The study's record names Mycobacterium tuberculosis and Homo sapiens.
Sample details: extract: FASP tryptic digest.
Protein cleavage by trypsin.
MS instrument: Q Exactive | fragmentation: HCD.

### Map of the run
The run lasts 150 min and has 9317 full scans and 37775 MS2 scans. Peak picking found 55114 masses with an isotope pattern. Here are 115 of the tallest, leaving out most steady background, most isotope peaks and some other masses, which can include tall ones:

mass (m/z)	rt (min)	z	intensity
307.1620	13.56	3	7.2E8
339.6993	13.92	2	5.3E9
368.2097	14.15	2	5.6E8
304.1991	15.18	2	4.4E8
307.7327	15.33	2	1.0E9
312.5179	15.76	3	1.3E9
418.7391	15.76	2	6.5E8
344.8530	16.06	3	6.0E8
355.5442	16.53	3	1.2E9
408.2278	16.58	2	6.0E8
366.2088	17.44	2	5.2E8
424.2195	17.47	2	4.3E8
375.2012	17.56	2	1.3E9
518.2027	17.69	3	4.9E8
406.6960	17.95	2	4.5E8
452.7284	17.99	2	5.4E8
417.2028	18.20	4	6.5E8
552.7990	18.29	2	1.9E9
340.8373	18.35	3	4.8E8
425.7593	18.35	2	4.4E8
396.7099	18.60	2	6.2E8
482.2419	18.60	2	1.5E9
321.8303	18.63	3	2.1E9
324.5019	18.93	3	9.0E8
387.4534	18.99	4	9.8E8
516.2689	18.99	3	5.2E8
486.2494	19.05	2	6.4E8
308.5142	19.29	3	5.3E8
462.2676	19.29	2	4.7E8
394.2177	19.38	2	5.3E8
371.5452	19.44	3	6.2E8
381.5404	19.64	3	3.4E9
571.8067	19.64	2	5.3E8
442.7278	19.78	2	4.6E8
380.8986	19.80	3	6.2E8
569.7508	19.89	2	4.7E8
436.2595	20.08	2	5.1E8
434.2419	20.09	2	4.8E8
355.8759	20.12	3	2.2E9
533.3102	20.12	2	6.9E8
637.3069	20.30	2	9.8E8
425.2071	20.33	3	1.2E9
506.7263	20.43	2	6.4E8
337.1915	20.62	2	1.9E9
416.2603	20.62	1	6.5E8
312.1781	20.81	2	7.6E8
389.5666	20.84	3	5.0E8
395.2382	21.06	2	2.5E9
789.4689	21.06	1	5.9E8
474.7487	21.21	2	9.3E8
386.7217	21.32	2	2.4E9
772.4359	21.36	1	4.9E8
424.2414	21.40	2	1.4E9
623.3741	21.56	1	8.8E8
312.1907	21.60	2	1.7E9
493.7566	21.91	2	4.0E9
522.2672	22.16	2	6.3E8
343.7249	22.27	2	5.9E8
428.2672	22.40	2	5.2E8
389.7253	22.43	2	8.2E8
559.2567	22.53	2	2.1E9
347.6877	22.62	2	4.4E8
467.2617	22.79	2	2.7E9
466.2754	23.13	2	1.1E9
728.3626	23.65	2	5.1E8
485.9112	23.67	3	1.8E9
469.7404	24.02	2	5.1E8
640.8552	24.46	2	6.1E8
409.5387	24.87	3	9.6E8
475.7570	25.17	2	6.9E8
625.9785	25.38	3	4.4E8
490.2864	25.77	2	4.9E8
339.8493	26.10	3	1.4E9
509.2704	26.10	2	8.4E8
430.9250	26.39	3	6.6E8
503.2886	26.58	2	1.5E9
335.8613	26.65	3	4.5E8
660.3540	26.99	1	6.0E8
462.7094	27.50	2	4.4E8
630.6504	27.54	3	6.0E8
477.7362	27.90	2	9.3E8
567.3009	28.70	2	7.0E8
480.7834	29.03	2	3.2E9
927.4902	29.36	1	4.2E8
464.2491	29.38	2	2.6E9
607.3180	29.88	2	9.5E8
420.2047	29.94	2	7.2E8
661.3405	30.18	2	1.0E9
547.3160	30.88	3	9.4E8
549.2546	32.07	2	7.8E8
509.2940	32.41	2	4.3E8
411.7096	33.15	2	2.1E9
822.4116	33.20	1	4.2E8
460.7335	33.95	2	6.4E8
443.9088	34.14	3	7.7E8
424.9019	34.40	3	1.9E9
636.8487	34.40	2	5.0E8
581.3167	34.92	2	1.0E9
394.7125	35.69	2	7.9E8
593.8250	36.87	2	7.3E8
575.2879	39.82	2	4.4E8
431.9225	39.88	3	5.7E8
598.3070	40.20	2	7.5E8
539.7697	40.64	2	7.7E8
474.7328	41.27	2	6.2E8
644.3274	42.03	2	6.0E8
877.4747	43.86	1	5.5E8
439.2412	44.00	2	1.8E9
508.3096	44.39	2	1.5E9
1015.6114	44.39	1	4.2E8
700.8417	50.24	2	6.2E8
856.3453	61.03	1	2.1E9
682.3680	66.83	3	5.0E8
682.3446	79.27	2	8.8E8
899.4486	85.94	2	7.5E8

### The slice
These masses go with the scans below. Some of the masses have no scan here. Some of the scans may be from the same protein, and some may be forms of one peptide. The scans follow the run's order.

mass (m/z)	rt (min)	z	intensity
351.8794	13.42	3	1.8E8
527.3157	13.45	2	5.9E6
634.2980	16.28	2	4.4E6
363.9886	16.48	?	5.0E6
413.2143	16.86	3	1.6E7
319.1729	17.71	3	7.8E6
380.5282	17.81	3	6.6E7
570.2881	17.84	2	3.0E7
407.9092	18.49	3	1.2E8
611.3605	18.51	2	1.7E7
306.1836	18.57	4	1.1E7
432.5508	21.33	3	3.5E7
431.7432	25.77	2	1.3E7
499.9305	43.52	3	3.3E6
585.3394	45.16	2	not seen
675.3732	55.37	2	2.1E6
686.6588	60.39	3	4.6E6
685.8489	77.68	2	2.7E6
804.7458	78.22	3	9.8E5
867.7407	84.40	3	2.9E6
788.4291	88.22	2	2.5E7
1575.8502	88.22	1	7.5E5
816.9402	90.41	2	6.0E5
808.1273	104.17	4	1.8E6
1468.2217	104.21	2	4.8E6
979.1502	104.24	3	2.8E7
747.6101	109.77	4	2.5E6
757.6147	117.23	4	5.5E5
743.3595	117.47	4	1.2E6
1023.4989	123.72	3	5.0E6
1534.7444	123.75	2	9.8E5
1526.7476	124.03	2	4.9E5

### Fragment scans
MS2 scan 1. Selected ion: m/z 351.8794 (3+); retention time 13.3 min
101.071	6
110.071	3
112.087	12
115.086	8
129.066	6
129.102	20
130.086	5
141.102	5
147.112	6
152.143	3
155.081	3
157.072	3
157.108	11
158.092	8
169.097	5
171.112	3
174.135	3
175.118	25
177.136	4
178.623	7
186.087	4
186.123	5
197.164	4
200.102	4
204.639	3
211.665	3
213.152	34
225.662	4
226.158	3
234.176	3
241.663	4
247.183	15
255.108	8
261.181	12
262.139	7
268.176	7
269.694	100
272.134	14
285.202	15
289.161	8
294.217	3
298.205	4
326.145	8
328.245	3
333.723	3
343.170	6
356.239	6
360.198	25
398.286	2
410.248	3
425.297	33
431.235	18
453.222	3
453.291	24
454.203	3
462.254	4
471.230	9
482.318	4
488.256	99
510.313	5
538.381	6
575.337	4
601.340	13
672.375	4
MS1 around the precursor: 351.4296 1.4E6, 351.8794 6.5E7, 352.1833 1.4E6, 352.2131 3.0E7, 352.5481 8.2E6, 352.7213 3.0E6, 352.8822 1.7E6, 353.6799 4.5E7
Plausible peptides:
#1 RKPALGAANR [99%]
Annotated peaks: 112.087 -> imm R-NH3, 157.108 -> y1-H2O+, 158.092 -> y1-NH3+, 175.118 -> y1+, 200.102 -> int(GAA), 268.176 -> b2-NH3+, 272.134 -> y2-NH3+, 285.202 -> b2+, 289.161 -> y2+, 343.170 -> y3-NH3+, 360.198 -> y3+, 425.297 -> a4+, 431.235 -> y4+, 453.291 -> b4+, 471.230 -> y5-NH3+, 488.256 -> y5+, 601.340 -> y6+, 672.375 -> y7+

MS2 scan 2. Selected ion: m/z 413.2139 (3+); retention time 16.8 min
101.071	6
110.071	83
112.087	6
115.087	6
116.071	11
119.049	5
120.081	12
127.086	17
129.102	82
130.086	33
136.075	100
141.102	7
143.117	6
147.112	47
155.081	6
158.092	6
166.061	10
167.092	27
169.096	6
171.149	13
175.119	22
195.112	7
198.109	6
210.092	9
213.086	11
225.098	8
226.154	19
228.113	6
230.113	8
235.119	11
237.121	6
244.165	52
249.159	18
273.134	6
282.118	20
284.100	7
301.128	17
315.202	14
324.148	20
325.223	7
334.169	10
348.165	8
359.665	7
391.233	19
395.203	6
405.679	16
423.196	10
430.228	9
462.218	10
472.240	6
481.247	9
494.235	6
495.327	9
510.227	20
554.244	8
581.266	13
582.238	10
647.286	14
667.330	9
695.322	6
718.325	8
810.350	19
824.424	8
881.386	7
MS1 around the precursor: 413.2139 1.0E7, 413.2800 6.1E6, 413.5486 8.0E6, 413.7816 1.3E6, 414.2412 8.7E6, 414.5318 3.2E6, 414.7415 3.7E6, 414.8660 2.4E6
Plausible peptides:
#1 IYHSH(cam)IDAPK [70%]
#2 something unlisted [30%]
Annotated peaks: 110.071 -> imm H, 129.102 -> y1-H2O+, 130.086 -> y1-NH3+, 136.075 -> imm Y, 147.112 -> y1+, 226.154 -> y2-H2O+, 244.165 -> y2+, 249.159 -> a2+, 315.202 -> y3+, 348.165 -> b5++, 395.203 -> int(SH(cam)I), 423.196 -> int(H(cam)ID), 430.228 -> y4+, 462.218 -> b7++, 472.240 -> y8-H2O++, 481.247 -> y8++, 494.235 -> int(H(cam)IDA), 510.227 -> int(SH(cam)ID), 582.238 -> int(YHSH(cam)), 667.330 -> a5+, 695.322 -> b5+, 824.424 -> y7+

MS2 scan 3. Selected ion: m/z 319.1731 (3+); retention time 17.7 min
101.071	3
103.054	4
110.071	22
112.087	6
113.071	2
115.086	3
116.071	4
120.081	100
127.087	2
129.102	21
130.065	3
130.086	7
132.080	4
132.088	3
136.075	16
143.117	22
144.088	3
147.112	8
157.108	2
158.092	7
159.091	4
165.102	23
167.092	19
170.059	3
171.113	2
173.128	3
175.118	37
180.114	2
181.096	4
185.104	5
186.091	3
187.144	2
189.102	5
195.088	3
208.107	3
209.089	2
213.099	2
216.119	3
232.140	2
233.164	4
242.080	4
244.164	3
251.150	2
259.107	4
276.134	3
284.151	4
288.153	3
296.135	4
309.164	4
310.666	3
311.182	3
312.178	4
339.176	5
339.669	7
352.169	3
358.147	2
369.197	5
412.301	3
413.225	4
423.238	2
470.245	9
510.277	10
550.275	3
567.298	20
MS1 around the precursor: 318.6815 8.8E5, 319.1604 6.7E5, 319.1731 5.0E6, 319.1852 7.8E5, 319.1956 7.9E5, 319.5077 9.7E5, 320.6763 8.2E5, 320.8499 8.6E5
Plausible peptides:
#1 LFQPTH(cam)R [40%]
#2 something unlisted [60%]
Annotated peaks: 101.071 -> imm Q, 110.071 -> imm H, 112.087 -> imm R-NH3, 120.081 -> imm F, 157.108 -> y1-H2O+, 158.092 -> y1-NH3+, 175.118 -> y1+, 185.104 -> y2++, 233.164 -> a2+, 276.134 -> int(FQ), 284.151 -> y4++, 296.135 -> int(TH(cam)), 339.176 -> y5-H2O++, 339.669 -> y5-NH3++, 352.169 -> y2-NH3+, 369.197 -> y2+, 470.245 -> y3+, 550.275 -> y4-NH3+, 567.298 -> y4+

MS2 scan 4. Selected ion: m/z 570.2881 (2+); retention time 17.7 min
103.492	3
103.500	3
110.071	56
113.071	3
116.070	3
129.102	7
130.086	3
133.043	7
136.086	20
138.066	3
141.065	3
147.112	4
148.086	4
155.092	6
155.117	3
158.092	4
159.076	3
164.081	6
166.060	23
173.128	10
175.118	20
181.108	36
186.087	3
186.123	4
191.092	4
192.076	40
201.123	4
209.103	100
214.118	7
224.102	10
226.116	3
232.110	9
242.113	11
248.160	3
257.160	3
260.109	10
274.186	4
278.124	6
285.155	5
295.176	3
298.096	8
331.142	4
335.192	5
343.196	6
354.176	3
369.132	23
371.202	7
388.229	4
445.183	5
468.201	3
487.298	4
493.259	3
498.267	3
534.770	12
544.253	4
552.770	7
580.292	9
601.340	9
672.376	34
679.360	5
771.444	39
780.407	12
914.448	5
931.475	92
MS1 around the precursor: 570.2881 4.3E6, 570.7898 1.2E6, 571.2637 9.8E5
Plausible peptides:
#1 AHC(cam)VANVNVR [99%]
Annotated peaks: 110.071 -> imm H, 133.043 -> imm C(cam), 158.092 -> y1-NH3+, 175.118 -> y1+, 181.108 -> a2+, 186.087 -> int(AN), 186.123 -> int(NV-CO), 191.092 -> b2-H2O+, 209.103 -> b2+, 214.118 -> int(NV), 257.160 -> y2-NH3+, 274.186 -> y2+, 285.155 -> int(VAN), 298.096 -> int(HC(cam)), 331.142 -> int(C(cam)VA), 369.132 -> b3+, 371.202 -> y3-NH3+, 388.229 -> y3+, 445.183 -> int(C(cam)VAN), 468.201 -> b4+, 487.298 -> y4+, 534.770 -> y9++, 601.340 -> y5+, 672.376 -> y6+, 771.444 -> y7+, 914.448 -> y8-NH3+, 931.475 -> y8+

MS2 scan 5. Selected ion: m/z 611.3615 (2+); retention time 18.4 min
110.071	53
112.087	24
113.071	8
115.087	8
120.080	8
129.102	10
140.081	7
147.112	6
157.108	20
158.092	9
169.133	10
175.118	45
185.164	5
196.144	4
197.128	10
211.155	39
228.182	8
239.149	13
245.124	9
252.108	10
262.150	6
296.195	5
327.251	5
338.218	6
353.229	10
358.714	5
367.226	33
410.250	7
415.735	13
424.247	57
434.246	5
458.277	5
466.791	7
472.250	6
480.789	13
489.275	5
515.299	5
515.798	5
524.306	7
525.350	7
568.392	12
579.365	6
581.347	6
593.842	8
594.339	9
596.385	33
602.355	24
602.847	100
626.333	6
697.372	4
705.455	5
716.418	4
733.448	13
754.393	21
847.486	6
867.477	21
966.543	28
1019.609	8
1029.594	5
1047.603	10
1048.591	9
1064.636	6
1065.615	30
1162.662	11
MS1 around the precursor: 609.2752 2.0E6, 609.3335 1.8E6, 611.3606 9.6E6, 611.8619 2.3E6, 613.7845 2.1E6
Plausible peptides:
#1 RVVLGAHNLSR [99%]
Annotated peaks: 110.071 -> imm H, 112.087 -> imm R-NH3, 157.108 -> y1-H2O+, 158.092 -> y1-NH3+, 175.118 -> y1+, 228.182 -> a2+, 239.149 -> b2-NH3+, 245.124 -> y2-NH3+, 252.108 -> int(HN), 262.150 -> y2+, 327.251 -> a3+, 338.218 -> b3-NH3+, 358.714 -> b7-NH3++, 367.226 -> b7++, 415.735 -> b8-NH3++, 424.247 -> b8++, 434.246 -> y8++, 472.250 -> y4-NH3+, 480.789 -> b9++, 489.275 -> y4+, 515.299 -> b10-H2O++, 515.798 -> b10-H2O++ iso1, 524.306 -> b10++, 525.350 -> b5+, 568.392 -> a6+, 579.365 -> b6-NH3+, 596.385 -> b6+, 602.355 -> prec-H2O++, 602.847 -> prec-NH3++, 626.333 -> y5+, 697.372 -> y6+, 716.418 -> b7-NH3+, 733.448 -> b7+, 754.393 -> y7+, 847.486 -> b8+, 867.477 -> y8+, 966.543 -> y9+, 1019.609 -> a10+, 1029.594 -> b10-H2O+, 1047.603 -> b10+, 1048.591 -> y10-NH3+, 1065.615 -> y10+

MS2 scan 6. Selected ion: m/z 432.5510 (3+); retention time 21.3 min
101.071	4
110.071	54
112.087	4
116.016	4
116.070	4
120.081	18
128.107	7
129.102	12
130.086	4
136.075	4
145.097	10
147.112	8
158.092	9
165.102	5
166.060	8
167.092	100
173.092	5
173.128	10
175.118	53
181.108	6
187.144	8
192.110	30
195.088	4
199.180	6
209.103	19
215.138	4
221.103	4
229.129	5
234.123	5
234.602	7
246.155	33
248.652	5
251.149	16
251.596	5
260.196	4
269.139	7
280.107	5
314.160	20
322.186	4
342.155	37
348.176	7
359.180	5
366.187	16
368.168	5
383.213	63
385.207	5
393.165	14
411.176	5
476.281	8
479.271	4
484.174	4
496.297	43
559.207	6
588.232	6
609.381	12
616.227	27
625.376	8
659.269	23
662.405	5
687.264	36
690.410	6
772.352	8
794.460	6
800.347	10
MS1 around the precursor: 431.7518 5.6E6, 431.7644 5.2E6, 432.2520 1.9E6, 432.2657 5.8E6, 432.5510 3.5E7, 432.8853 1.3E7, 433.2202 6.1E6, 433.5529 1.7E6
Plausible peptides:
#1 H(cam)FC(cam)GGALIHAR [70%]
#2 (cam)-HFC(cam)GGALIHAR [15%]
Annotated peaks under the best match: 110.071 -> imm H, 112.087 -> imm R-NH3, 120.081 -> imm F, 158.092 -> y1-NH3+, 167.092 -> a1+, 175.118 -> y1+, 181.108 -> int(HA-CO), 192.110 -> y3++, 209.103 -> int(HA), 229.129 -> y2-NH3+, 246.155 -> y2+, 248.652 -> y4++, 251.149 -> int(IH), 251.596 -> b3++, 280.107 -> b4++, 314.160 -> a2+, 322.186 -> int(IHA), 342.155 -> b2+, 366.187 -> y3-NH3+, 383.213 -> y3+, 479.271 -> y4-NH3+, 484.174 -> b3-H2O+, 496.297 -> y4+, 559.207 -> b4+, 588.232 -> a5+, 609.381 -> y5+, 616.227 -> b5+, 659.269 -> a6+, 687.264 -> b6+, 772.352 -> a7+, 794.460 -> y8+, 800.347 -> b7+

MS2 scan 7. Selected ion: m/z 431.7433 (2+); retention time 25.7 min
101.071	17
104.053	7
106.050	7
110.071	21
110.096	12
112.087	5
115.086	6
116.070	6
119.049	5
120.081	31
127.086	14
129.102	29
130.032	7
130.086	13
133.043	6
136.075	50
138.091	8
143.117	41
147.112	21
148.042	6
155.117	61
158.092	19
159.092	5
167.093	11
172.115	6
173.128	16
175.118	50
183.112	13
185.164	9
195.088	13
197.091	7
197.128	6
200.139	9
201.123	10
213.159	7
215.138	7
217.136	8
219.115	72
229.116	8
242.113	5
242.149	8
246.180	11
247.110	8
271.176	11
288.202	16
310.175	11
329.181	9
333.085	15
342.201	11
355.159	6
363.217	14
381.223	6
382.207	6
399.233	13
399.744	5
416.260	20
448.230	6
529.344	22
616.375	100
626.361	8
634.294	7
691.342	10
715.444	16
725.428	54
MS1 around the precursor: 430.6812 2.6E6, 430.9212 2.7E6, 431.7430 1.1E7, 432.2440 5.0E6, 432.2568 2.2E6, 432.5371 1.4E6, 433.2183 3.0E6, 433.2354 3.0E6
Plausible peptides:
#1 M(ox)VSLQLR [99%]
Annotated peaks: 101.071 -> imm Q, 104.053 -> imm M, 112.087 -> imm R-NH3, 158.092 -> y1-NH3+, 175.118 -> y1+, 183.112 -> b2-CH4SO+, 219.115 -> a2+, 247.110 -> b2+, 271.176 -> y2-NH3+, 288.202 -> y2+, 329.181 -> int(SLQ), 399.233 -> y3-NH3+, 399.744 -> prec-CH4SO++, 416.260 -> y3+, 529.344 -> y4+, 616.375 -> y5+, 715.444 -> y6+

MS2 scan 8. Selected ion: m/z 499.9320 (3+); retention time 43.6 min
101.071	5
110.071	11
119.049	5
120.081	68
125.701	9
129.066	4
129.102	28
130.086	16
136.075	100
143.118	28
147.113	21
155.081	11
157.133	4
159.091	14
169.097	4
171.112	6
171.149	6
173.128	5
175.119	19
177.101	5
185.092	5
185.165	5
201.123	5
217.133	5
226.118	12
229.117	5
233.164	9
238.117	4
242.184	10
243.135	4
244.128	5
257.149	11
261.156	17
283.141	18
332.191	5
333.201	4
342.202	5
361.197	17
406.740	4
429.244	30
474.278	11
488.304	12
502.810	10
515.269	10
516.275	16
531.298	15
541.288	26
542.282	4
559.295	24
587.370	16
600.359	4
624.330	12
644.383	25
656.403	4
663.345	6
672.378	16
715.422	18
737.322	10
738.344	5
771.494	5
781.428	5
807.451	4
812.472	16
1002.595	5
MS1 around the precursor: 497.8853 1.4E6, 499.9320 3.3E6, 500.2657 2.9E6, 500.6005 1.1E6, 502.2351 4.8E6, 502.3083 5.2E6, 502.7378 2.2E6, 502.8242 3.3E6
Plausible peptides:
#1 RGFPTIYFSPANK [99%]
Annotated peaks: 120.081 -> imm F, 129.102 -> y1-H2O+, 130.086 -> y1-NH3+, 136.075 -> imm Y, 147.113 -> y1+, 169.097 -> int(PA), 185.092 -> int(SP), 244.128 -> y2-NH3+, 261.156 -> y2+, 283.141 -> int(PAN), 332.191 -> y3+, 333.201 -> a3+, 361.197 -> b3+, 429.244 -> y4+, 516.275 -> y5+, 531.298 -> a5+, 541.288 -> b5-H2O+, 559.295 -> b5+, 644.383 -> a6+, 663.345 -> y6+, 672.378 -> b6+

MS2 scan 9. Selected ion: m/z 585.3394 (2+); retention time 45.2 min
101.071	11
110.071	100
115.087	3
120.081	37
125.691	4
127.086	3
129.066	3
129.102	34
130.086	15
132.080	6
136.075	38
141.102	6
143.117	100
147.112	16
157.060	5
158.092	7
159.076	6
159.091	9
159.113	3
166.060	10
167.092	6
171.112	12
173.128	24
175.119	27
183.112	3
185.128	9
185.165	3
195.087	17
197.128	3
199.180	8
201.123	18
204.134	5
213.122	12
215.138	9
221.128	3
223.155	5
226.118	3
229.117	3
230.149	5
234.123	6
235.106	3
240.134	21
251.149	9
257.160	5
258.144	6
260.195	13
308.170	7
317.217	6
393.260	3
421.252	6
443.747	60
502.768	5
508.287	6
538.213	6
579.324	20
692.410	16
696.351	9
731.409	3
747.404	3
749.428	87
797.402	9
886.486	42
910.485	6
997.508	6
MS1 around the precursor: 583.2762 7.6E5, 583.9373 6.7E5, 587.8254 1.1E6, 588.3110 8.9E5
Plausible peptides:
#1 GLIHGIASFVR [99%]
Annotated peaks: 110.071 -> imm H, 120.081 -> imm F, 143.117 -> a2+, 158.092 -> y1-NH3+, 159.076 -> int(AS), 167.092 -> int(HG-CO), 171.112 -> b2+, 175.119 -> y1+, 185.128 -> int(IA), 195.087 -> int(HG), 223.155 -> int(IH-CO), 235.106 -> int(SF), 251.149 -> int(IH), 257.160 -> y2-NH3+, 308.170 -> int(IHG), 393.260 -> a4+, 421.252 -> b4+, 443.747 -> y8++, 508.287 -> y4+, 579.324 -> y5+, 692.410 -> y6+, 749.428 -> b8+, 886.486 -> y8+

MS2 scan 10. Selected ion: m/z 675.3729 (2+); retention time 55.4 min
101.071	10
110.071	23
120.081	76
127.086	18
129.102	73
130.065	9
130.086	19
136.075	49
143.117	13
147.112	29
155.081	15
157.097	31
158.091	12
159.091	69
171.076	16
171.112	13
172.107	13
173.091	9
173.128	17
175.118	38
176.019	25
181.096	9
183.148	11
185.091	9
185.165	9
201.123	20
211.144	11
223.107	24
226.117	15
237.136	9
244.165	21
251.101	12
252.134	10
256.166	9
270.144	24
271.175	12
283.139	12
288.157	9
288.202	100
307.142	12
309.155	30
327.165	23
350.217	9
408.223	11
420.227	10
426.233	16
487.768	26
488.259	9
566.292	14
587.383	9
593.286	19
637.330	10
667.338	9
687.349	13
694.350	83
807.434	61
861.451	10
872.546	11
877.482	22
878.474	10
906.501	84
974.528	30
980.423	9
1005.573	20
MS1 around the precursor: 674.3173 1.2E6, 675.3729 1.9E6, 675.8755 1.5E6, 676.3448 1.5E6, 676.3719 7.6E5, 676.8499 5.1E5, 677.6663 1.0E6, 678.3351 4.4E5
Plausible peptides:
#1 GVSTVVLGAYDLR [99%]
Annotated peaks: 129.102 -> a2+, 136.075 -> imm Y, 143.117 -> int(LG-CO), 157.097 -> b2+, 158.091 -> y1-NH3+, 171.112 -> int(LG), 173.128 -> int(TV-CO), 175.118 -> y1+, 201.123 -> int(TV), 226.117 -> b3-H2O+, 271.175 -> y2-NH3+, 288.202 -> y2+, 327.165 -> b4-H2O+, 426.233 -> b5-H2O+, 566.292 -> y4+, 637.330 -> y5+, 694.350 -> y6+, 807.434 -> y7+, 906.501 -> y8+, 1005.573 -> y9+

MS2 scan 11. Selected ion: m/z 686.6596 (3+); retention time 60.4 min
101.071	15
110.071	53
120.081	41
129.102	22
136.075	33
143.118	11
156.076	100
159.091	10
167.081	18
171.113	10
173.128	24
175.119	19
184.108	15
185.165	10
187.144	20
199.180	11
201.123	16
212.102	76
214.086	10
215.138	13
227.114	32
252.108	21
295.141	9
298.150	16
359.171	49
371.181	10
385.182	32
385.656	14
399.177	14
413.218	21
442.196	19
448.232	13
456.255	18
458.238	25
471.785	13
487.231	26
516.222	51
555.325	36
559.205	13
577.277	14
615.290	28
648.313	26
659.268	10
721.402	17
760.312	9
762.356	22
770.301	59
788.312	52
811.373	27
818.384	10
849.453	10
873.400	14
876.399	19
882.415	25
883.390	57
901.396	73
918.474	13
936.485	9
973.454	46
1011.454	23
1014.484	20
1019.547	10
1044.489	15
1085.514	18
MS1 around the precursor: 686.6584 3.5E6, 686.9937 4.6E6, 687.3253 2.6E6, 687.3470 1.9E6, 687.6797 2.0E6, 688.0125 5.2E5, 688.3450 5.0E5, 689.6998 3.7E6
Plausible peptides:
#1 GGHFC(cam)GATLIAPNFVMSAAH [99%]
Annotated peaks: 110.071 -> imm H, 120.081 -> imm F, 156.076 -> y1+, 184.108 -> int(PN-CO), 187.144 -> int(TL-CO), 212.102 -> int(PN), 215.138 -> int(TL), 227.114 -> y2+, 252.108 -> b3+, 298.150 -> y3+, 359.171 -> int(PNF), 371.181 -> a4+, 385.182 -> y4+, 385.656 -> b8-H2O++, 399.177 -> b4+, 442.196 -> b9-H2O++, 458.238 -> int(PNFV), 487.231 -> y9++, 516.222 -> y5+, 559.205 -> b5+, 615.290 -> y6+, 762.356 -> y7+, 770.301 -> b8-H2O+, 788.312 -> b8+, 873.400 -> a9+, 876.399 -> y8+, 883.390 -> b9-H2O+, 901.396 -> b9+, 973.454 -> y9+, 1014.484 -> b10+, 1044.489 -> y10+, 1085.514 -> b11+

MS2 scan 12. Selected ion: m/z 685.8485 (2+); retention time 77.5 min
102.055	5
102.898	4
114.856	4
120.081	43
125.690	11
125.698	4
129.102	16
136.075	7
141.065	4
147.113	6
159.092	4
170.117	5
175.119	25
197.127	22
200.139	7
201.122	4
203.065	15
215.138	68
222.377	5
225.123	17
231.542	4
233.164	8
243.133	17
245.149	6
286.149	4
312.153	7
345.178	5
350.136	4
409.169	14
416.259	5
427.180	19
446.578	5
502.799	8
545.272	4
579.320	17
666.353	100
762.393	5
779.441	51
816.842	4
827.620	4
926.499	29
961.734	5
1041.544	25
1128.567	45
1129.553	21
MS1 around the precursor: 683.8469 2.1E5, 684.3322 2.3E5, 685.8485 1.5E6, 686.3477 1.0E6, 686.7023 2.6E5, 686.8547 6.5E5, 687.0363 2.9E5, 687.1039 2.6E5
Plausible peptides:
#1 ELSDFISYLQR [99%]
Annotated peaks: 102.055 -> a1+, 120.081 -> imm F, 136.075 -> imm Y, 175.119 -> y1+, 201.122 -> int(LS), 203.065 -> int(SD), 215.138 -> a2+, 225.123 -> b2-H2O+, 243.133 -> b2+, 286.149 -> y2-NH3+, 312.153 -> b3-H2O+, 350.136 -> int(SDF), 416.259 -> y3+, 427.180 -> b4-H2O+, 579.320 -> y4+, 666.353 -> y5+, 779.441 -> y6+, 926.499 -> y7+, 1041.544 -> y8+, 1128.567 -> y9+

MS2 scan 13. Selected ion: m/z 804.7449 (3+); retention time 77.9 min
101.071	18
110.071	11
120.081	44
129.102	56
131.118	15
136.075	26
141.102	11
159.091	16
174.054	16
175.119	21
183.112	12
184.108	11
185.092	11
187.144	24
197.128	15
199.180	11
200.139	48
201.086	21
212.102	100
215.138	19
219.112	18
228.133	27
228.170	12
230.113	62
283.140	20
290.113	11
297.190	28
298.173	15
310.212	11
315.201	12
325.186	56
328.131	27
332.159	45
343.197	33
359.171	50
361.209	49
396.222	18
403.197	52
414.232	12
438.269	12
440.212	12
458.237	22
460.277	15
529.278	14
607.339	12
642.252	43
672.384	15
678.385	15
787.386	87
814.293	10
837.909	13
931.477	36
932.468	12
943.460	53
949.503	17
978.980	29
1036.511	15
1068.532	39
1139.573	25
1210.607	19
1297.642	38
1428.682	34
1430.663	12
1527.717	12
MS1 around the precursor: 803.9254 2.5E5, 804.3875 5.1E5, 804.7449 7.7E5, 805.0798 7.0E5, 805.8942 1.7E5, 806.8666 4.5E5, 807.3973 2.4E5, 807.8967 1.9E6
Relative to scan 4, the neutral mass is about 1272.65 Da heavier. Recurring here: scan 4's y1+, y6+ and y8+.
Plausible peptides:
#1 GATLIAPNFVMSAAHC(cam)VANVNVR [99%]
Annotated peaks: 101.071 -> a2+, 110.071 -> imm H, 120.081 -> imm F, 175.119 -> y1+, 212.102 -> b3-H2O+, 230.113 -> b3+, 283.140 -> int(APN), 315.201 -> a4+, 325.186 -> b4-H2O+, 343.197 -> b4+, 359.171 -> int(PNF), 396.222 -> int(IAPN), 438.269 -> b5-H2O+, 458.237 -> int(PNFV), 672.384 -> y6+, 837.909 -> y15++, 931.477 -> y8+, 943.460 -> y17++, 978.980 -> y18++, 1068.532 -> y9+, 1139.573 -> y10+, 1210.607 -> y11+, 1297.642 -> y12+, 1428.682 -> y13+

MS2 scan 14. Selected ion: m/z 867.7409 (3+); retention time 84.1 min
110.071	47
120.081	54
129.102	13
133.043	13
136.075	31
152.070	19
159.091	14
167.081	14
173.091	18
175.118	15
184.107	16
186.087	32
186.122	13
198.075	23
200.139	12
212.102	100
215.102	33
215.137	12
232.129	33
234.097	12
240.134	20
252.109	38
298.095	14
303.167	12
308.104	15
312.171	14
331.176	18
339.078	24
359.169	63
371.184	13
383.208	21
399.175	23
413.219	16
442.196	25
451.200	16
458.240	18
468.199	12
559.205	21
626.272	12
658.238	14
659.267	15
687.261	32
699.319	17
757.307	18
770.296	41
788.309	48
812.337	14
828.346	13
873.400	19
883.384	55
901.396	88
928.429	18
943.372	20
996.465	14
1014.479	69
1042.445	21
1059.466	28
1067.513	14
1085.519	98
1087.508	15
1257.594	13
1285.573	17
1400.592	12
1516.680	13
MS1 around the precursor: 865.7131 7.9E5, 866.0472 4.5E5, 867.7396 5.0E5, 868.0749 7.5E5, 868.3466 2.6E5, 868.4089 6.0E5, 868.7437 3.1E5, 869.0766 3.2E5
Relative to scan 11, the neutral mass is about 543.24 Da heavier. The peaks in common include that scan's b3+, b4+, b5+, b8+, b9+, b10+ and b11+. Moved by the same mass: scan 11's y1+ to 699.319 (y6+ here), y4+ to 928.429 (y9+ here), y5+ to 1059.466 (y10+ here), y9+ to 1516.680 (y14+ here).
Plausible peptides:
#1 GGHFC(cam)GATLIAPNFVMSAAHC(cam)VANV [99%]
Annotated peaks: 110.071 -> imm H, 120.081 -> imm F, 133.043 -> imm C(cam), 173.091 -> int(AT), 184.107 -> int(PN-CO), 186.087 -> int(AN), 212.102 -> int(PN), 215.102 -> y2-NH3+, 215.137 -> int(TL), 232.129 -> y2+, 234.097 -> b3-H2O+, 252.109 -> b3+, 298.095 -> int(HC(cam)), 303.167 -> y3+, 308.104 -> int(FC(cam)), 359.169 -> int(PNF), 399.175 -> b4+, 442.196 -> b9-H2O++, 451.200 -> b9++, 458.240 -> int(PNFV), 468.199 -> int(AHC(cam)V), 559.205 -> b5+, 659.267 -> a7+, 687.261 -> b7+, 699.319 -> y6+, 770.296 -> b8-H2O+, 788.309 -> b8+, 873.400 -> a9+, 883.384 -> b9-H2O+, 901.396 -> b9+, 928.429 -> y9+, 996.465 -> b10-H2O+, 1014.479 -> b10+, 1042.445 -> y10-NH3+, 1059.466 -> y10+, 1067.513 -> b11-H2O+, 1085.519 -> b11+, 1516.680 -> y14+

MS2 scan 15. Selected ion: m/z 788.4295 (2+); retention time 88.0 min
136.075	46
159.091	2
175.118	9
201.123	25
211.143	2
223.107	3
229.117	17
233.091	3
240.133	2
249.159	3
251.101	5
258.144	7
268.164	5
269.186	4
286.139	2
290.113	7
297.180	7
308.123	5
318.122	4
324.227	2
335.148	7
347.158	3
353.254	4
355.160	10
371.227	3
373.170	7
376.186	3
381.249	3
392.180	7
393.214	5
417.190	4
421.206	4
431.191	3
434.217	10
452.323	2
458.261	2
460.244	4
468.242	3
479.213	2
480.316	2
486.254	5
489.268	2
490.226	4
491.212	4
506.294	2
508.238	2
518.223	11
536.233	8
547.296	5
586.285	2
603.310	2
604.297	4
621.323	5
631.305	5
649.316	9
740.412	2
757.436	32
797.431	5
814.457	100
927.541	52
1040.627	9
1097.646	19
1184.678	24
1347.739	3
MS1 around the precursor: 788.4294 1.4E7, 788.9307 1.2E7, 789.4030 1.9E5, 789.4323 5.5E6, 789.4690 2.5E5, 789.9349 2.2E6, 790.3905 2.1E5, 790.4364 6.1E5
Plausible peptides:
#1 DLYSGLIGPLIVC(cam)R [99%]
Annotated peaks: 136.075 -> imm Y, 175.118 -> y1+, 201.123 -> a2+, 211.143 -> int(PL), 223.107 -> int(YS-CO), 229.117 -> b2+, 233.091 -> int(YS-H2O), 240.133 -> int(SGL-H2O), 251.101 -> int(YS), 258.144 -> int(SGL), 268.164 -> int(IGP), 290.113 -> int(YSG-H2O), 308.123 -> int(YSG), 318.122 -> y2-NH3+, 324.227 -> int(PLI), 335.148 -> y2+, 371.227 -> int(SGLI), 381.249 -> int(LIGP), 392.180 -> b3+, 417.190 -> y3-NH3+, 421.206 -> int(LYSG), 434.217 -> y3+, 479.213 -> b4+, 508.238 -> a5+, 518.223 -> b5-H2O+, 536.233 -> b5+, 547.296 -> y4+, 621.323 -> a6+, 631.305 -> b6-H2O+, 649.316 -> b6+, 740.412 -> y6-NH3+, 757.436 -> y6+, 797.431 -> y7-NH3+, 814.457 -> y7+, 927.541 -> y8+, 1040.627 -> y9+, 1097.646 -> y10+, 1184.678 -> y11+, 1347.739 -> y12+

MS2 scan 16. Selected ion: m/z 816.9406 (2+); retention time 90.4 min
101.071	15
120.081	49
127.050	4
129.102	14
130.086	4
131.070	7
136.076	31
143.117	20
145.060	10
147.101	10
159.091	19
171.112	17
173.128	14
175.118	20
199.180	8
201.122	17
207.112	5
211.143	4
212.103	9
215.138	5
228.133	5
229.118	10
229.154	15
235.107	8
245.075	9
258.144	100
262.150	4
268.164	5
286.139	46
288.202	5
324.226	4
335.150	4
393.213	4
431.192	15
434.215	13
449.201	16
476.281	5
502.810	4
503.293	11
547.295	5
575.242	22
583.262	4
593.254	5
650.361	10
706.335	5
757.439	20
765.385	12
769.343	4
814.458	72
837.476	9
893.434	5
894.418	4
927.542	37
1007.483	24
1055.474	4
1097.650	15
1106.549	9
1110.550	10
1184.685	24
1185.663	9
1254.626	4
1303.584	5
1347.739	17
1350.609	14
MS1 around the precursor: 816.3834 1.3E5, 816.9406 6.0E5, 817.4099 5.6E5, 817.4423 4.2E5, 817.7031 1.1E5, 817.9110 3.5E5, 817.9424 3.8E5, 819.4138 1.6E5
Plausible peptides:
#1 (cam)-DLYSGLIGPLIVC(cam)R [35%]
#2 D(cam)LYSGLIGPLIVC(cam)R [35%]
#3 something unlisted [30%]
Annotated peaks under the best match: 136.076 -> imm Y, 143.117 -> int(GL-CO), 145.060 -> a1+, 171.112 -> int(GL), 175.118 -> y1+, 211.143 -> int(PL), 258.144 -> a2+, 268.164 -> int(IGP), 286.139 -> b2+, 324.226 -> int(PLI), 335.150 -> y2+, 431.192 -> b3-H2O+, 434.215 -> y3+, 449.201 -> b3+, 547.295 -> y4+, 575.242 -> b5-H2O+, 593.254 -> b5+, 706.335 -> b6+, 757.439 -> y6+, 814.458 -> y7+, 927.542 -> y8+, 1097.650 -> y10+, 1184.685 -> y11+, 1347.739 -> y12+

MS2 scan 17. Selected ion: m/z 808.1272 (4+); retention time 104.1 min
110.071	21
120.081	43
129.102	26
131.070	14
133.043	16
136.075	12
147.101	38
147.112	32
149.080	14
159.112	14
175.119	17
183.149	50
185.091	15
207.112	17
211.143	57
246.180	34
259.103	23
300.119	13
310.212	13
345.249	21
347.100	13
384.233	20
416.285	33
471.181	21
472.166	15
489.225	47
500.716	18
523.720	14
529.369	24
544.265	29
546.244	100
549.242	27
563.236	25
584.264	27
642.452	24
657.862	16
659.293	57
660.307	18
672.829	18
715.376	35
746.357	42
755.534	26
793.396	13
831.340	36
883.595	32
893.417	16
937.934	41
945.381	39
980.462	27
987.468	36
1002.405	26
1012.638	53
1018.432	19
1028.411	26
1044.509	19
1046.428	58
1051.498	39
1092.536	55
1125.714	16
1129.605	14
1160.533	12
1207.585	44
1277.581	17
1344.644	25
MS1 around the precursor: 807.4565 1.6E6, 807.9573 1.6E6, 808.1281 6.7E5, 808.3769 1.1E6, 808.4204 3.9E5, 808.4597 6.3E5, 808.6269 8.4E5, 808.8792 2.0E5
Plausible peptides:
#1 RGGIC(cam)N(deam)GDGGTPLVC(cam)EGLAHGVASFSLGPC(cam)GR [99%]
Annotated peaks: 110.071 -> imm H, 120.081 -> imm F, 133.043 -> imm C(cam), 175.119 -> y1+, 183.149 -> int(PL-CO), 211.143 -> int(PL), 310.212 -> int(PLV), 347.100 -> int(C(cam)EG), 384.233 -> b4+, 489.225 -> y4+, 523.720 -> b11++, 544.265 -> b5+, 546.244 -> y5+, 563.236 -> b12-H2O++, 659.293 -> b6+, 672.829 -> y13++, 746.357 -> y7+, 793.396 -> y16++, 831.340 -> b8+, 893.417 -> y8+, 937.934 -> y18++, 945.381 -> b10+, 980.462 -> y9+, 987.468 -> y19++, 1018.432 -> a11+, 1028.411 -> b11-H2O+, 1046.428 -> b11+, 1051.498 -> y10+, 1092.536 -> y21++, 1160.533 -> b24-NH3++, 1207.585 -> y12+, 1277.581 -> b26-NH3++, 1344.644 -> y13+

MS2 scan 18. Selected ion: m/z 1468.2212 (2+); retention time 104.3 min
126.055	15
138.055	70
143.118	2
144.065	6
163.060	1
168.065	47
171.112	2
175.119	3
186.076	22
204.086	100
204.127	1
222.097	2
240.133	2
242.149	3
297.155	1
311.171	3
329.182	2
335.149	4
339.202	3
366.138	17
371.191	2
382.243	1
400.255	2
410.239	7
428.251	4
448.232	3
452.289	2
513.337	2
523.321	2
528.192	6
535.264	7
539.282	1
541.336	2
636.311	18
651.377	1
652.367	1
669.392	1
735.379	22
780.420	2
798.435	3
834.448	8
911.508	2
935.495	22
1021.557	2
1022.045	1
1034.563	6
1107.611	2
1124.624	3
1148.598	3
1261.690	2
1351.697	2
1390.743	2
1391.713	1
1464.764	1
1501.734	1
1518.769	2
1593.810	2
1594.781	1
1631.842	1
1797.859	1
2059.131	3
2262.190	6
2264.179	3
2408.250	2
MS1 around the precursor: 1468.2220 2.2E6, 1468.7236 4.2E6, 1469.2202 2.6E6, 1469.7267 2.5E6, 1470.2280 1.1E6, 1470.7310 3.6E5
Plausible peptides:
#1 GIASVLQELN(HexNAc2Hex2Fuc1)VTVVTSLC(cam)R [90%]
Annotated peaks: 138.055 -> HexNAc fragment oxonium, 143.118 -> a2+, 144.065 -> HexNAc fragment oxonium, 168.065 -> HexNAc-2H2O oxonium, 171.112 -> b2+, 175.119 -> y1+, 186.076 -> HexNAc-H2O oxonium, 204.086 -> HexNAc oxonium, 242.149 -> b3+, 311.171 -> b4-H2O+, 329.182 -> b4+, 335.149 -> y2+, 366.138 -> HexHexNAc oxonium, 371.191 -> int(LQE), 400.255 -> a5+, 410.239 -> b5-H2O+, 428.251 -> b5+, 448.232 -> y3+, 513.337 -> a6+, 523.321 -> b6-H2O+, 528.192 -> Hex2HexNAc oxonium, 535.264 -> y4+, 541.336 -> b6+, 636.311 -> y5+, 651.377 -> b7-H2O+, 652.367 -> b7-NH3+, 669.392 -> b7+, 735.379 -> y6+, 780.420 -> b8-H2O+, 798.435 -> b8+, 834.448 -> y7+, 911.508 -> b9+, 935.495 -> y8+, 1034.563 -> y9+, 1107.611 -> b11-NH3+, 1124.624 -> b11+, 1148.598 -> y10+, 1261.690 -> y11+, 1390.743 -> y12+, 2059.131 -> Y0+, 2262.190 -> Y1+, 2408.250 -> Y1+Fuc+

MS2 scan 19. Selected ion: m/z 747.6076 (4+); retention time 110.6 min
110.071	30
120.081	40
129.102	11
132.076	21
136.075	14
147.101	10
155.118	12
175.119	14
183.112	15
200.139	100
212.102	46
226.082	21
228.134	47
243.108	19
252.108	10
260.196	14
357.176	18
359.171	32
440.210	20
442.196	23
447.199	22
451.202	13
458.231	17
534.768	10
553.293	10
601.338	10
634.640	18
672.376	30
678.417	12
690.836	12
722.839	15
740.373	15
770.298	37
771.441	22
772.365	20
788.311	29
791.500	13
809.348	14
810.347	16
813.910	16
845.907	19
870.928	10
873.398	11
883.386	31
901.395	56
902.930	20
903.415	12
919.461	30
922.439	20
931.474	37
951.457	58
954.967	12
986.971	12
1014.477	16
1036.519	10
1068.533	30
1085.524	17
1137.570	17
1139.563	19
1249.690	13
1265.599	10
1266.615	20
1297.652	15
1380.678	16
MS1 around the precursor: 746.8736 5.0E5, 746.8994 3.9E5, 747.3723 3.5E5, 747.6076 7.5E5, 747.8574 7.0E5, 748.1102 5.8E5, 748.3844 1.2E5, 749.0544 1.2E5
Plausible peptides:
#1 GGHFC(cam)GATLIAPNFVM(ox)SAAHC(cam)VANVNVR as its M+1 isotope [90%]
Annotated peaks: 110.071 -> imm H, 120.081 -> imm F, 175.119 -> y1+, 212.102 -> int(PN), 252.108 -> b3+, 359.171 -> int(PNF), 442.196 -> b9-H2O++, 451.202 -> b9++, 534.768 -> y9++, 601.338 -> y5+, 634.640 -> y17+++, 672.376 -> y6+, 690.836 -> y13-CH4SO++, 722.839 -> y13++, 770.298 -> b8-H2O+, 771.441 -> y7+, 788.311 -> b8+, 813.910 -> y15-CH4SO++, 845.907 -> y15++, 870.928 -> y16-CH4SO++, 873.398 -> a9+, 883.386 -> b9-H2O+, 901.395 -> b9+, 902.930 -> y16++, 919.461 -> y17-CH4SO++, 931.474 -> y8+, 951.457 -> y17++, 986.971 -> y18++, 1014.477 -> b10+, 1068.533 -> y9+, 1085.524 -> b11+, 1139.563 -> y10+, 1380.678 -> y13-CH4SO+

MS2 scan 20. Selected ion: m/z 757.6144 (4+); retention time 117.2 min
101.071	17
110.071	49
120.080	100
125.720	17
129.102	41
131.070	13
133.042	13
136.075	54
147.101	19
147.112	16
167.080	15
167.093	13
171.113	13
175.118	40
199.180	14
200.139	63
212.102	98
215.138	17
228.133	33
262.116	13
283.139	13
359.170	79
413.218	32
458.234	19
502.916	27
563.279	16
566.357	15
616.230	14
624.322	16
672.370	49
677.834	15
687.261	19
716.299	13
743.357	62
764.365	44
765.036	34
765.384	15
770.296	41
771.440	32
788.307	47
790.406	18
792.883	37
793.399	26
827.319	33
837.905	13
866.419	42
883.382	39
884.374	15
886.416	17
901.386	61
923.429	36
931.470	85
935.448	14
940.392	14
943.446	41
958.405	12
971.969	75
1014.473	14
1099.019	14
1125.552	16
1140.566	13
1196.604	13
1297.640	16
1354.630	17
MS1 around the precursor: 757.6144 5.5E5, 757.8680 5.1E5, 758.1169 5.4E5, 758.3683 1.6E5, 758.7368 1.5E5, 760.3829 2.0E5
Against scan 14, this peptide measures about 426.23 Da heavier. Shared peaks include that scan's b7+, b8+, b9+ and b10+. Shifted by that mass: scan 14's y6+ to 1125.552 (y9+ here), y9+ to 1354.630 (y12+ here).
Plausible peptides:
#1 GGHFC(cam)GATLIAPNFVMSAAH(cam)C(cam)VANVNVR [90%]
Annotated peaks: 110.071 -> imm H, 120.080 -> imm F, 133.042 -> imm C(cam), 171.113 -> int(VA), 175.118 -> y1+, 212.102 -> int(PN), 215.138 -> int(TL), 262.116 -> int(NF), 283.139 -> int(APN), 359.170 -> int(PNF), 458.234 -> int(PNFV), 563.279 -> y9++, 616.230 -> b6+, 672.370 -> y6+, 677.834 -> y12++, 687.261 -> b7+, 743.357 -> y13++, 770.296 -> b8-H2O+, 771.440 -> y7+, 788.307 -> b8+, 792.883 -> y14++, 866.419 -> y15++, 883.382 -> b9-H2O+, 901.386 -> b9+, 923.429 -> y16++, 931.470 -> y8+, 943.446 -> b19-NH3++, 971.969 -> y17++, 1014.473 -> b10+, 1125.552 -> y9+, 1196.604 -> y10+, 1354.630 -> y12+

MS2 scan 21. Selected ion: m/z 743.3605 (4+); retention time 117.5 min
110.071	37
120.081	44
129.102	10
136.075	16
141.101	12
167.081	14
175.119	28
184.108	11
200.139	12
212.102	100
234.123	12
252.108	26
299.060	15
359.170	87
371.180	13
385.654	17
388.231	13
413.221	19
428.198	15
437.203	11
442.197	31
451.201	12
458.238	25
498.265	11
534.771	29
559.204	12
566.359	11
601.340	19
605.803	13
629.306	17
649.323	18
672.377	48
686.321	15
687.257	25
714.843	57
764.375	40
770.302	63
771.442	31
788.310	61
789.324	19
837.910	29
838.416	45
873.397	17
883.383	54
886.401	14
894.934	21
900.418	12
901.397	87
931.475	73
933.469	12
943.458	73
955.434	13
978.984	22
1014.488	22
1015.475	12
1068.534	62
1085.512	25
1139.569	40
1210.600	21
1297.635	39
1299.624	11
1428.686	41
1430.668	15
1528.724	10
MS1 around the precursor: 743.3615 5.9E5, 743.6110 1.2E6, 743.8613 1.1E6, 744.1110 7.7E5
Compared with scan 20, this peptide measures about 57.02 Da lighter. Recurring here: scan 20's b7+, b8+, b9+, b10+, y1+, y6+, y7+ and y8+. Moved by the same mass, divided by the ion's charge: that scan's b6+ to 559.204 (b5+ here), y9+ to 1068.534, y9++ to 534.771, y10+ to 1139.569, y12+ to 1297.635.
Plausible peptides:
#1 GGHFC(cam)GATLIAPNFVMSAAHC(cam)VANVNVR [99%]
Annotated peaks: 110.071 -> imm H, 120.081 -> imm F, 175.119 -> y1+, 184.108 -> int(PN-CO), 212.102 -> int(PN), 252.108 -> b3+, 359.170 -> int(PNF), 385.654 -> b8-H2O++, 388.231 -> y3+, 442.197 -> b9-H2O++, 451.201 -> b9++, 458.238 -> int(PNFV), 534.771 -> y9++, 559.204 -> b5+, 601.340 -> y5+, 605.803 -> y11++, 629.306 -> y17+++, 649.323 -> y12++, 672.377 -> y6+, 687.257 -> b7+, 714.843 -> y13++, 764.375 -> y14++, 770.302 -> b8-H2O+, 771.442 -> y7+, 788.310 -> b8+, 837.910 -> y15++, 838.416 -> y15++ iso1, 873.397 -> a9+, 883.383 -> b9-H2O+, 894.934 -> y16++, 901.397 -> b9+, 931.475 -> y8+, 943.458 -> y17++, 978.984 -> y18++, 1014.488 -> b10+, 1068.534 -> y9+, 1085.512 -> b11+, 1139.569 -> y10+, 1210.600 -> y11+, 1297.635 -> y12+, 1428.686 -> y13+

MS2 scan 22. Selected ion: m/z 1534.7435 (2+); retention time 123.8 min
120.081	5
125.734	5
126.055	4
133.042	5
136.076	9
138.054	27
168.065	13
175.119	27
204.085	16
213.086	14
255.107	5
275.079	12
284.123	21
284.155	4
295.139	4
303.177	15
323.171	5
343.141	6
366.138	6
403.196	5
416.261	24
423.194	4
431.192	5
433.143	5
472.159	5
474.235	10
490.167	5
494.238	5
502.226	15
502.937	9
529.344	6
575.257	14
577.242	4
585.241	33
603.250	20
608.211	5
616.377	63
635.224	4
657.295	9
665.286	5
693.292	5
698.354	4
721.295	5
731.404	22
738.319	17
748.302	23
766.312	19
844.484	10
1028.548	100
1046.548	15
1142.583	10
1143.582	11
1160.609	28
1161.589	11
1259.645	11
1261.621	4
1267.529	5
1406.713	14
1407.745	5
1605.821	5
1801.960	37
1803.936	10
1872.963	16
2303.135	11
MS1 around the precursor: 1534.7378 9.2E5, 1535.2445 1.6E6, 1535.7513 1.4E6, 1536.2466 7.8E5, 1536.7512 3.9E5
Plausible peptides:
#1 GGC(cam)ASGLYPDAFAPVAQFVNW(ox)IDSIIQR [90%]
Annotated peaks: 120.081 -> imm F, 133.042 -> imm C(cam), 136.076 -> imm Y, 175.119 -> y1+, 213.086 -> int(PD), 275.079 -> b3+, 284.123 -> int(PDA), 303.177 -> y2+, 416.261 -> y3+, 431.192 -> int(W(ox)ID), 433.143 -> b5+, 472.159 -> b6-H2O+, 490.167 -> b6+, 502.226 -> int(PDAFA), 529.344 -> y4+, 575.257 -> a7+, 585.241 -> b7-H2O+, 603.250 -> b7+, 616.377 -> y5+, 731.404 -> y6+, 738.319 -> a8+, 748.302 -> b8-H2O+, 766.312 -> b8+, 844.484 -> y7+, 1028.548 -> y8-H2O+, 1046.548 -> y8+, 1142.583 -> y9-H2O+, 1143.582 -> y9-NH3+, 1160.609 -> y9+, 1259.645 -> y10+, 1267.529 -> b13+, 1406.713 -> y11+, 1605.821 -> y13+, 1801.960 -> y15+, 1872.963 -> y16+, 2303.135 -> y20+

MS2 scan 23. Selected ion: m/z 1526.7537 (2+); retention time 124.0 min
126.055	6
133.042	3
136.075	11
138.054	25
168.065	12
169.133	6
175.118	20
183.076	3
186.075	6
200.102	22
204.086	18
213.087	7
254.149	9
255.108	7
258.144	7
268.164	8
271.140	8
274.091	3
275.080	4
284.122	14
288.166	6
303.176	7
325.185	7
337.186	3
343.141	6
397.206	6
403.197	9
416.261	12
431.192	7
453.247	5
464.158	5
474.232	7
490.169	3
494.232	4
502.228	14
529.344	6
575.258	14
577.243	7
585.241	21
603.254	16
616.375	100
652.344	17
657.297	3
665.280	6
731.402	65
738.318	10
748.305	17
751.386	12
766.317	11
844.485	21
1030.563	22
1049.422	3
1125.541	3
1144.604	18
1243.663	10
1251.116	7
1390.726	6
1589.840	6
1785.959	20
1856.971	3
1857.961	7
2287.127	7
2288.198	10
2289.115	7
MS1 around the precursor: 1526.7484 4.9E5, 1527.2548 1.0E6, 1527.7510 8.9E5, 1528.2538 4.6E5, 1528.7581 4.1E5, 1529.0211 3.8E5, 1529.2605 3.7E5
Compared with scan 22, the neutral mass is about 15.98 Da lighter. The peaks in common include that scan's b8+, y1+, y2+, y3+, y4+, y5+, y6+ and y7+. Moved by the same mass: scan 22's y8+ to 1030.563, y9+ to 1144.604, y10+ to 1243.663, y13+ to 1589.840, y15+ to 1785.959.
Plausible peptides:
#1 GGC(cam)ASGLYPDAFAPVAQFVNWIDSIIQR [99%]
Annotated peaks: 133.042 -> imm C(cam), 136.075 -> imm Y, 175.118 -> y1+, 200.102 -> int(AQ), 213.087 -> int(PD), 258.144 -> int(SGL), 268.164 -> int(APV), 275.080 -> b3+, 284.122 -> int(PDA), 303.176 -> y2+, 416.261 -> y3+, 431.192 -> int(PDAF), 490.169 -> b6+, 502.228 -> int(WIDS), 529.344 -> y4+, 575.258 -> a7+, 585.241 -> b7-H2O+, 603.254 -> b7+, 616.375 -> y5+, 731.402 -> y6+, 738.318 -> a8+, 748.305 -> b8-H2O+, 766.317 -> b8+, 844.485 -> y7+, 1030.563 -> y8+, 1049.422 -> b11+, 1144.604 -> y9+, 1243.663 -> y10+, 1589.840 -> y13+, 1785.959 -> y15+

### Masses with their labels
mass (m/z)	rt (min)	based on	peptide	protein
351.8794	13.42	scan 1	RKPALGAANR	LPO
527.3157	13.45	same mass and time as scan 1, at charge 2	RKPALGAANR	LPO
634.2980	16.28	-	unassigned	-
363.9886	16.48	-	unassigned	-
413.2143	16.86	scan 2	IYHSH(cam)IDAPK (uncertain)	CP, if the peptide is right
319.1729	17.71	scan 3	LFQPTH(cam)R (only a guess)	LPO, if the peptide is right
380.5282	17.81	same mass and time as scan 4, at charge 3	AHC(cam)VANVNVR	ELANE
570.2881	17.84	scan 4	AHC(cam)VANVNVR	ELANE
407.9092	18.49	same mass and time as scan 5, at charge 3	RVVLGAHNLSR	ELANE
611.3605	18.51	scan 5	RVVLGAHNLSR	ELANE
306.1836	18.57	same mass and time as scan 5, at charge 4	RVVLGAHNLSR	ELANE
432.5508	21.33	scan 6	H(cam)FC(cam)GGALIHAR (site uncertain)	AZU1
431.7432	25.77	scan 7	M(ox)VSLQLR	ELANE
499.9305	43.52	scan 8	RGFPTIYFSPANK	PDIA3
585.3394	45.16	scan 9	GLIHGIASFVR	ELANE
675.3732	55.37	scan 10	GVSTVVLGAYDLR	AZU1
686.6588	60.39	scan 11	GGHFC(cam)GATLIAPNFVMSAAH	ELANE
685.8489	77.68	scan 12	ELSDFISYLQR	PDIA3
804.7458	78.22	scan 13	GATLIAPNFVMSAAHC(cam)VANVNVR	ELANE
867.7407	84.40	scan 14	GGHFC(cam)GATLIAPNFVMSAAHC(cam)VANV	ELANE
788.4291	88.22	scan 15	DLYSGLIGPLIVC(cam)R	CP
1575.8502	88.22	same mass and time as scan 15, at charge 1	DLYSGLIGPLIVC(cam)R	CP
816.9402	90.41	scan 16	(cam)-DLYSGLIGPLIVC(cam)R (only a guess)	CP, if the peptide is right
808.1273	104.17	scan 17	RGGIC(cam)N(deam)GDGGTPLVC(cam)EGLAHGVASFSLGPC(cam)GR	AZU1
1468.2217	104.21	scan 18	GIASVLQELN(HexNAc2Hex2Fuc1)VTVVTSLC(cam)R	ELANE
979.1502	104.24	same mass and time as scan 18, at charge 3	GIASVLQELN(HexNAc2Hex2Fuc1)VTVVTSLC(cam)R	ELANE
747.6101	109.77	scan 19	GGHFC(cam)GATLIAPNFVM(ox)SAAHC(cam)VANVNVR as its M+1 isotope	ELANE
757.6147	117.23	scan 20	GGHFC(cam)GATLIAPNFVMSAAH(cam)C(cam)VANVNVR	ELANE
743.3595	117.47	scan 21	GGHFC(cam)GATLIAPNFVMSAAHC(cam)VANVNVR	ELANE
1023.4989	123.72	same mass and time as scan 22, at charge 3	GGC(cam)ASGLYPDAFAPVAQFVNW(ox)IDSIIQR	ELANE
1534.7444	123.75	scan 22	GGC(cam)ASGLYPDAFAPVAQFVNW(ox)IDSIIQR	ELANE
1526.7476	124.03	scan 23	GGC(cam)ASGLYPDAFAPVAQFVNWIDSIIQR	ELANE

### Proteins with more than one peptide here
- Scans 4, 5, 7, 9, 11, 13, 14, 18, 19, 20, 21, 22 and 23: 10 peptides of Neutrophil elastase (ELANE, P08246). These scans cover residues 44-78, 81-91, 164-182 and 210-248 of its 267 residues.
- Scans 6, 10 and 17: 3 peptides of Azurocidin (AZU1, P20160). These scans cover residues 50-60, 75-87 and 193-224 of its 251 residues.
- Scans 8 and 12: 2 peptides of Protein disulfide-isomerase A3 (PDIA3, P30101). These scans cover residues 448-460 and 472-482 of its 505 residues.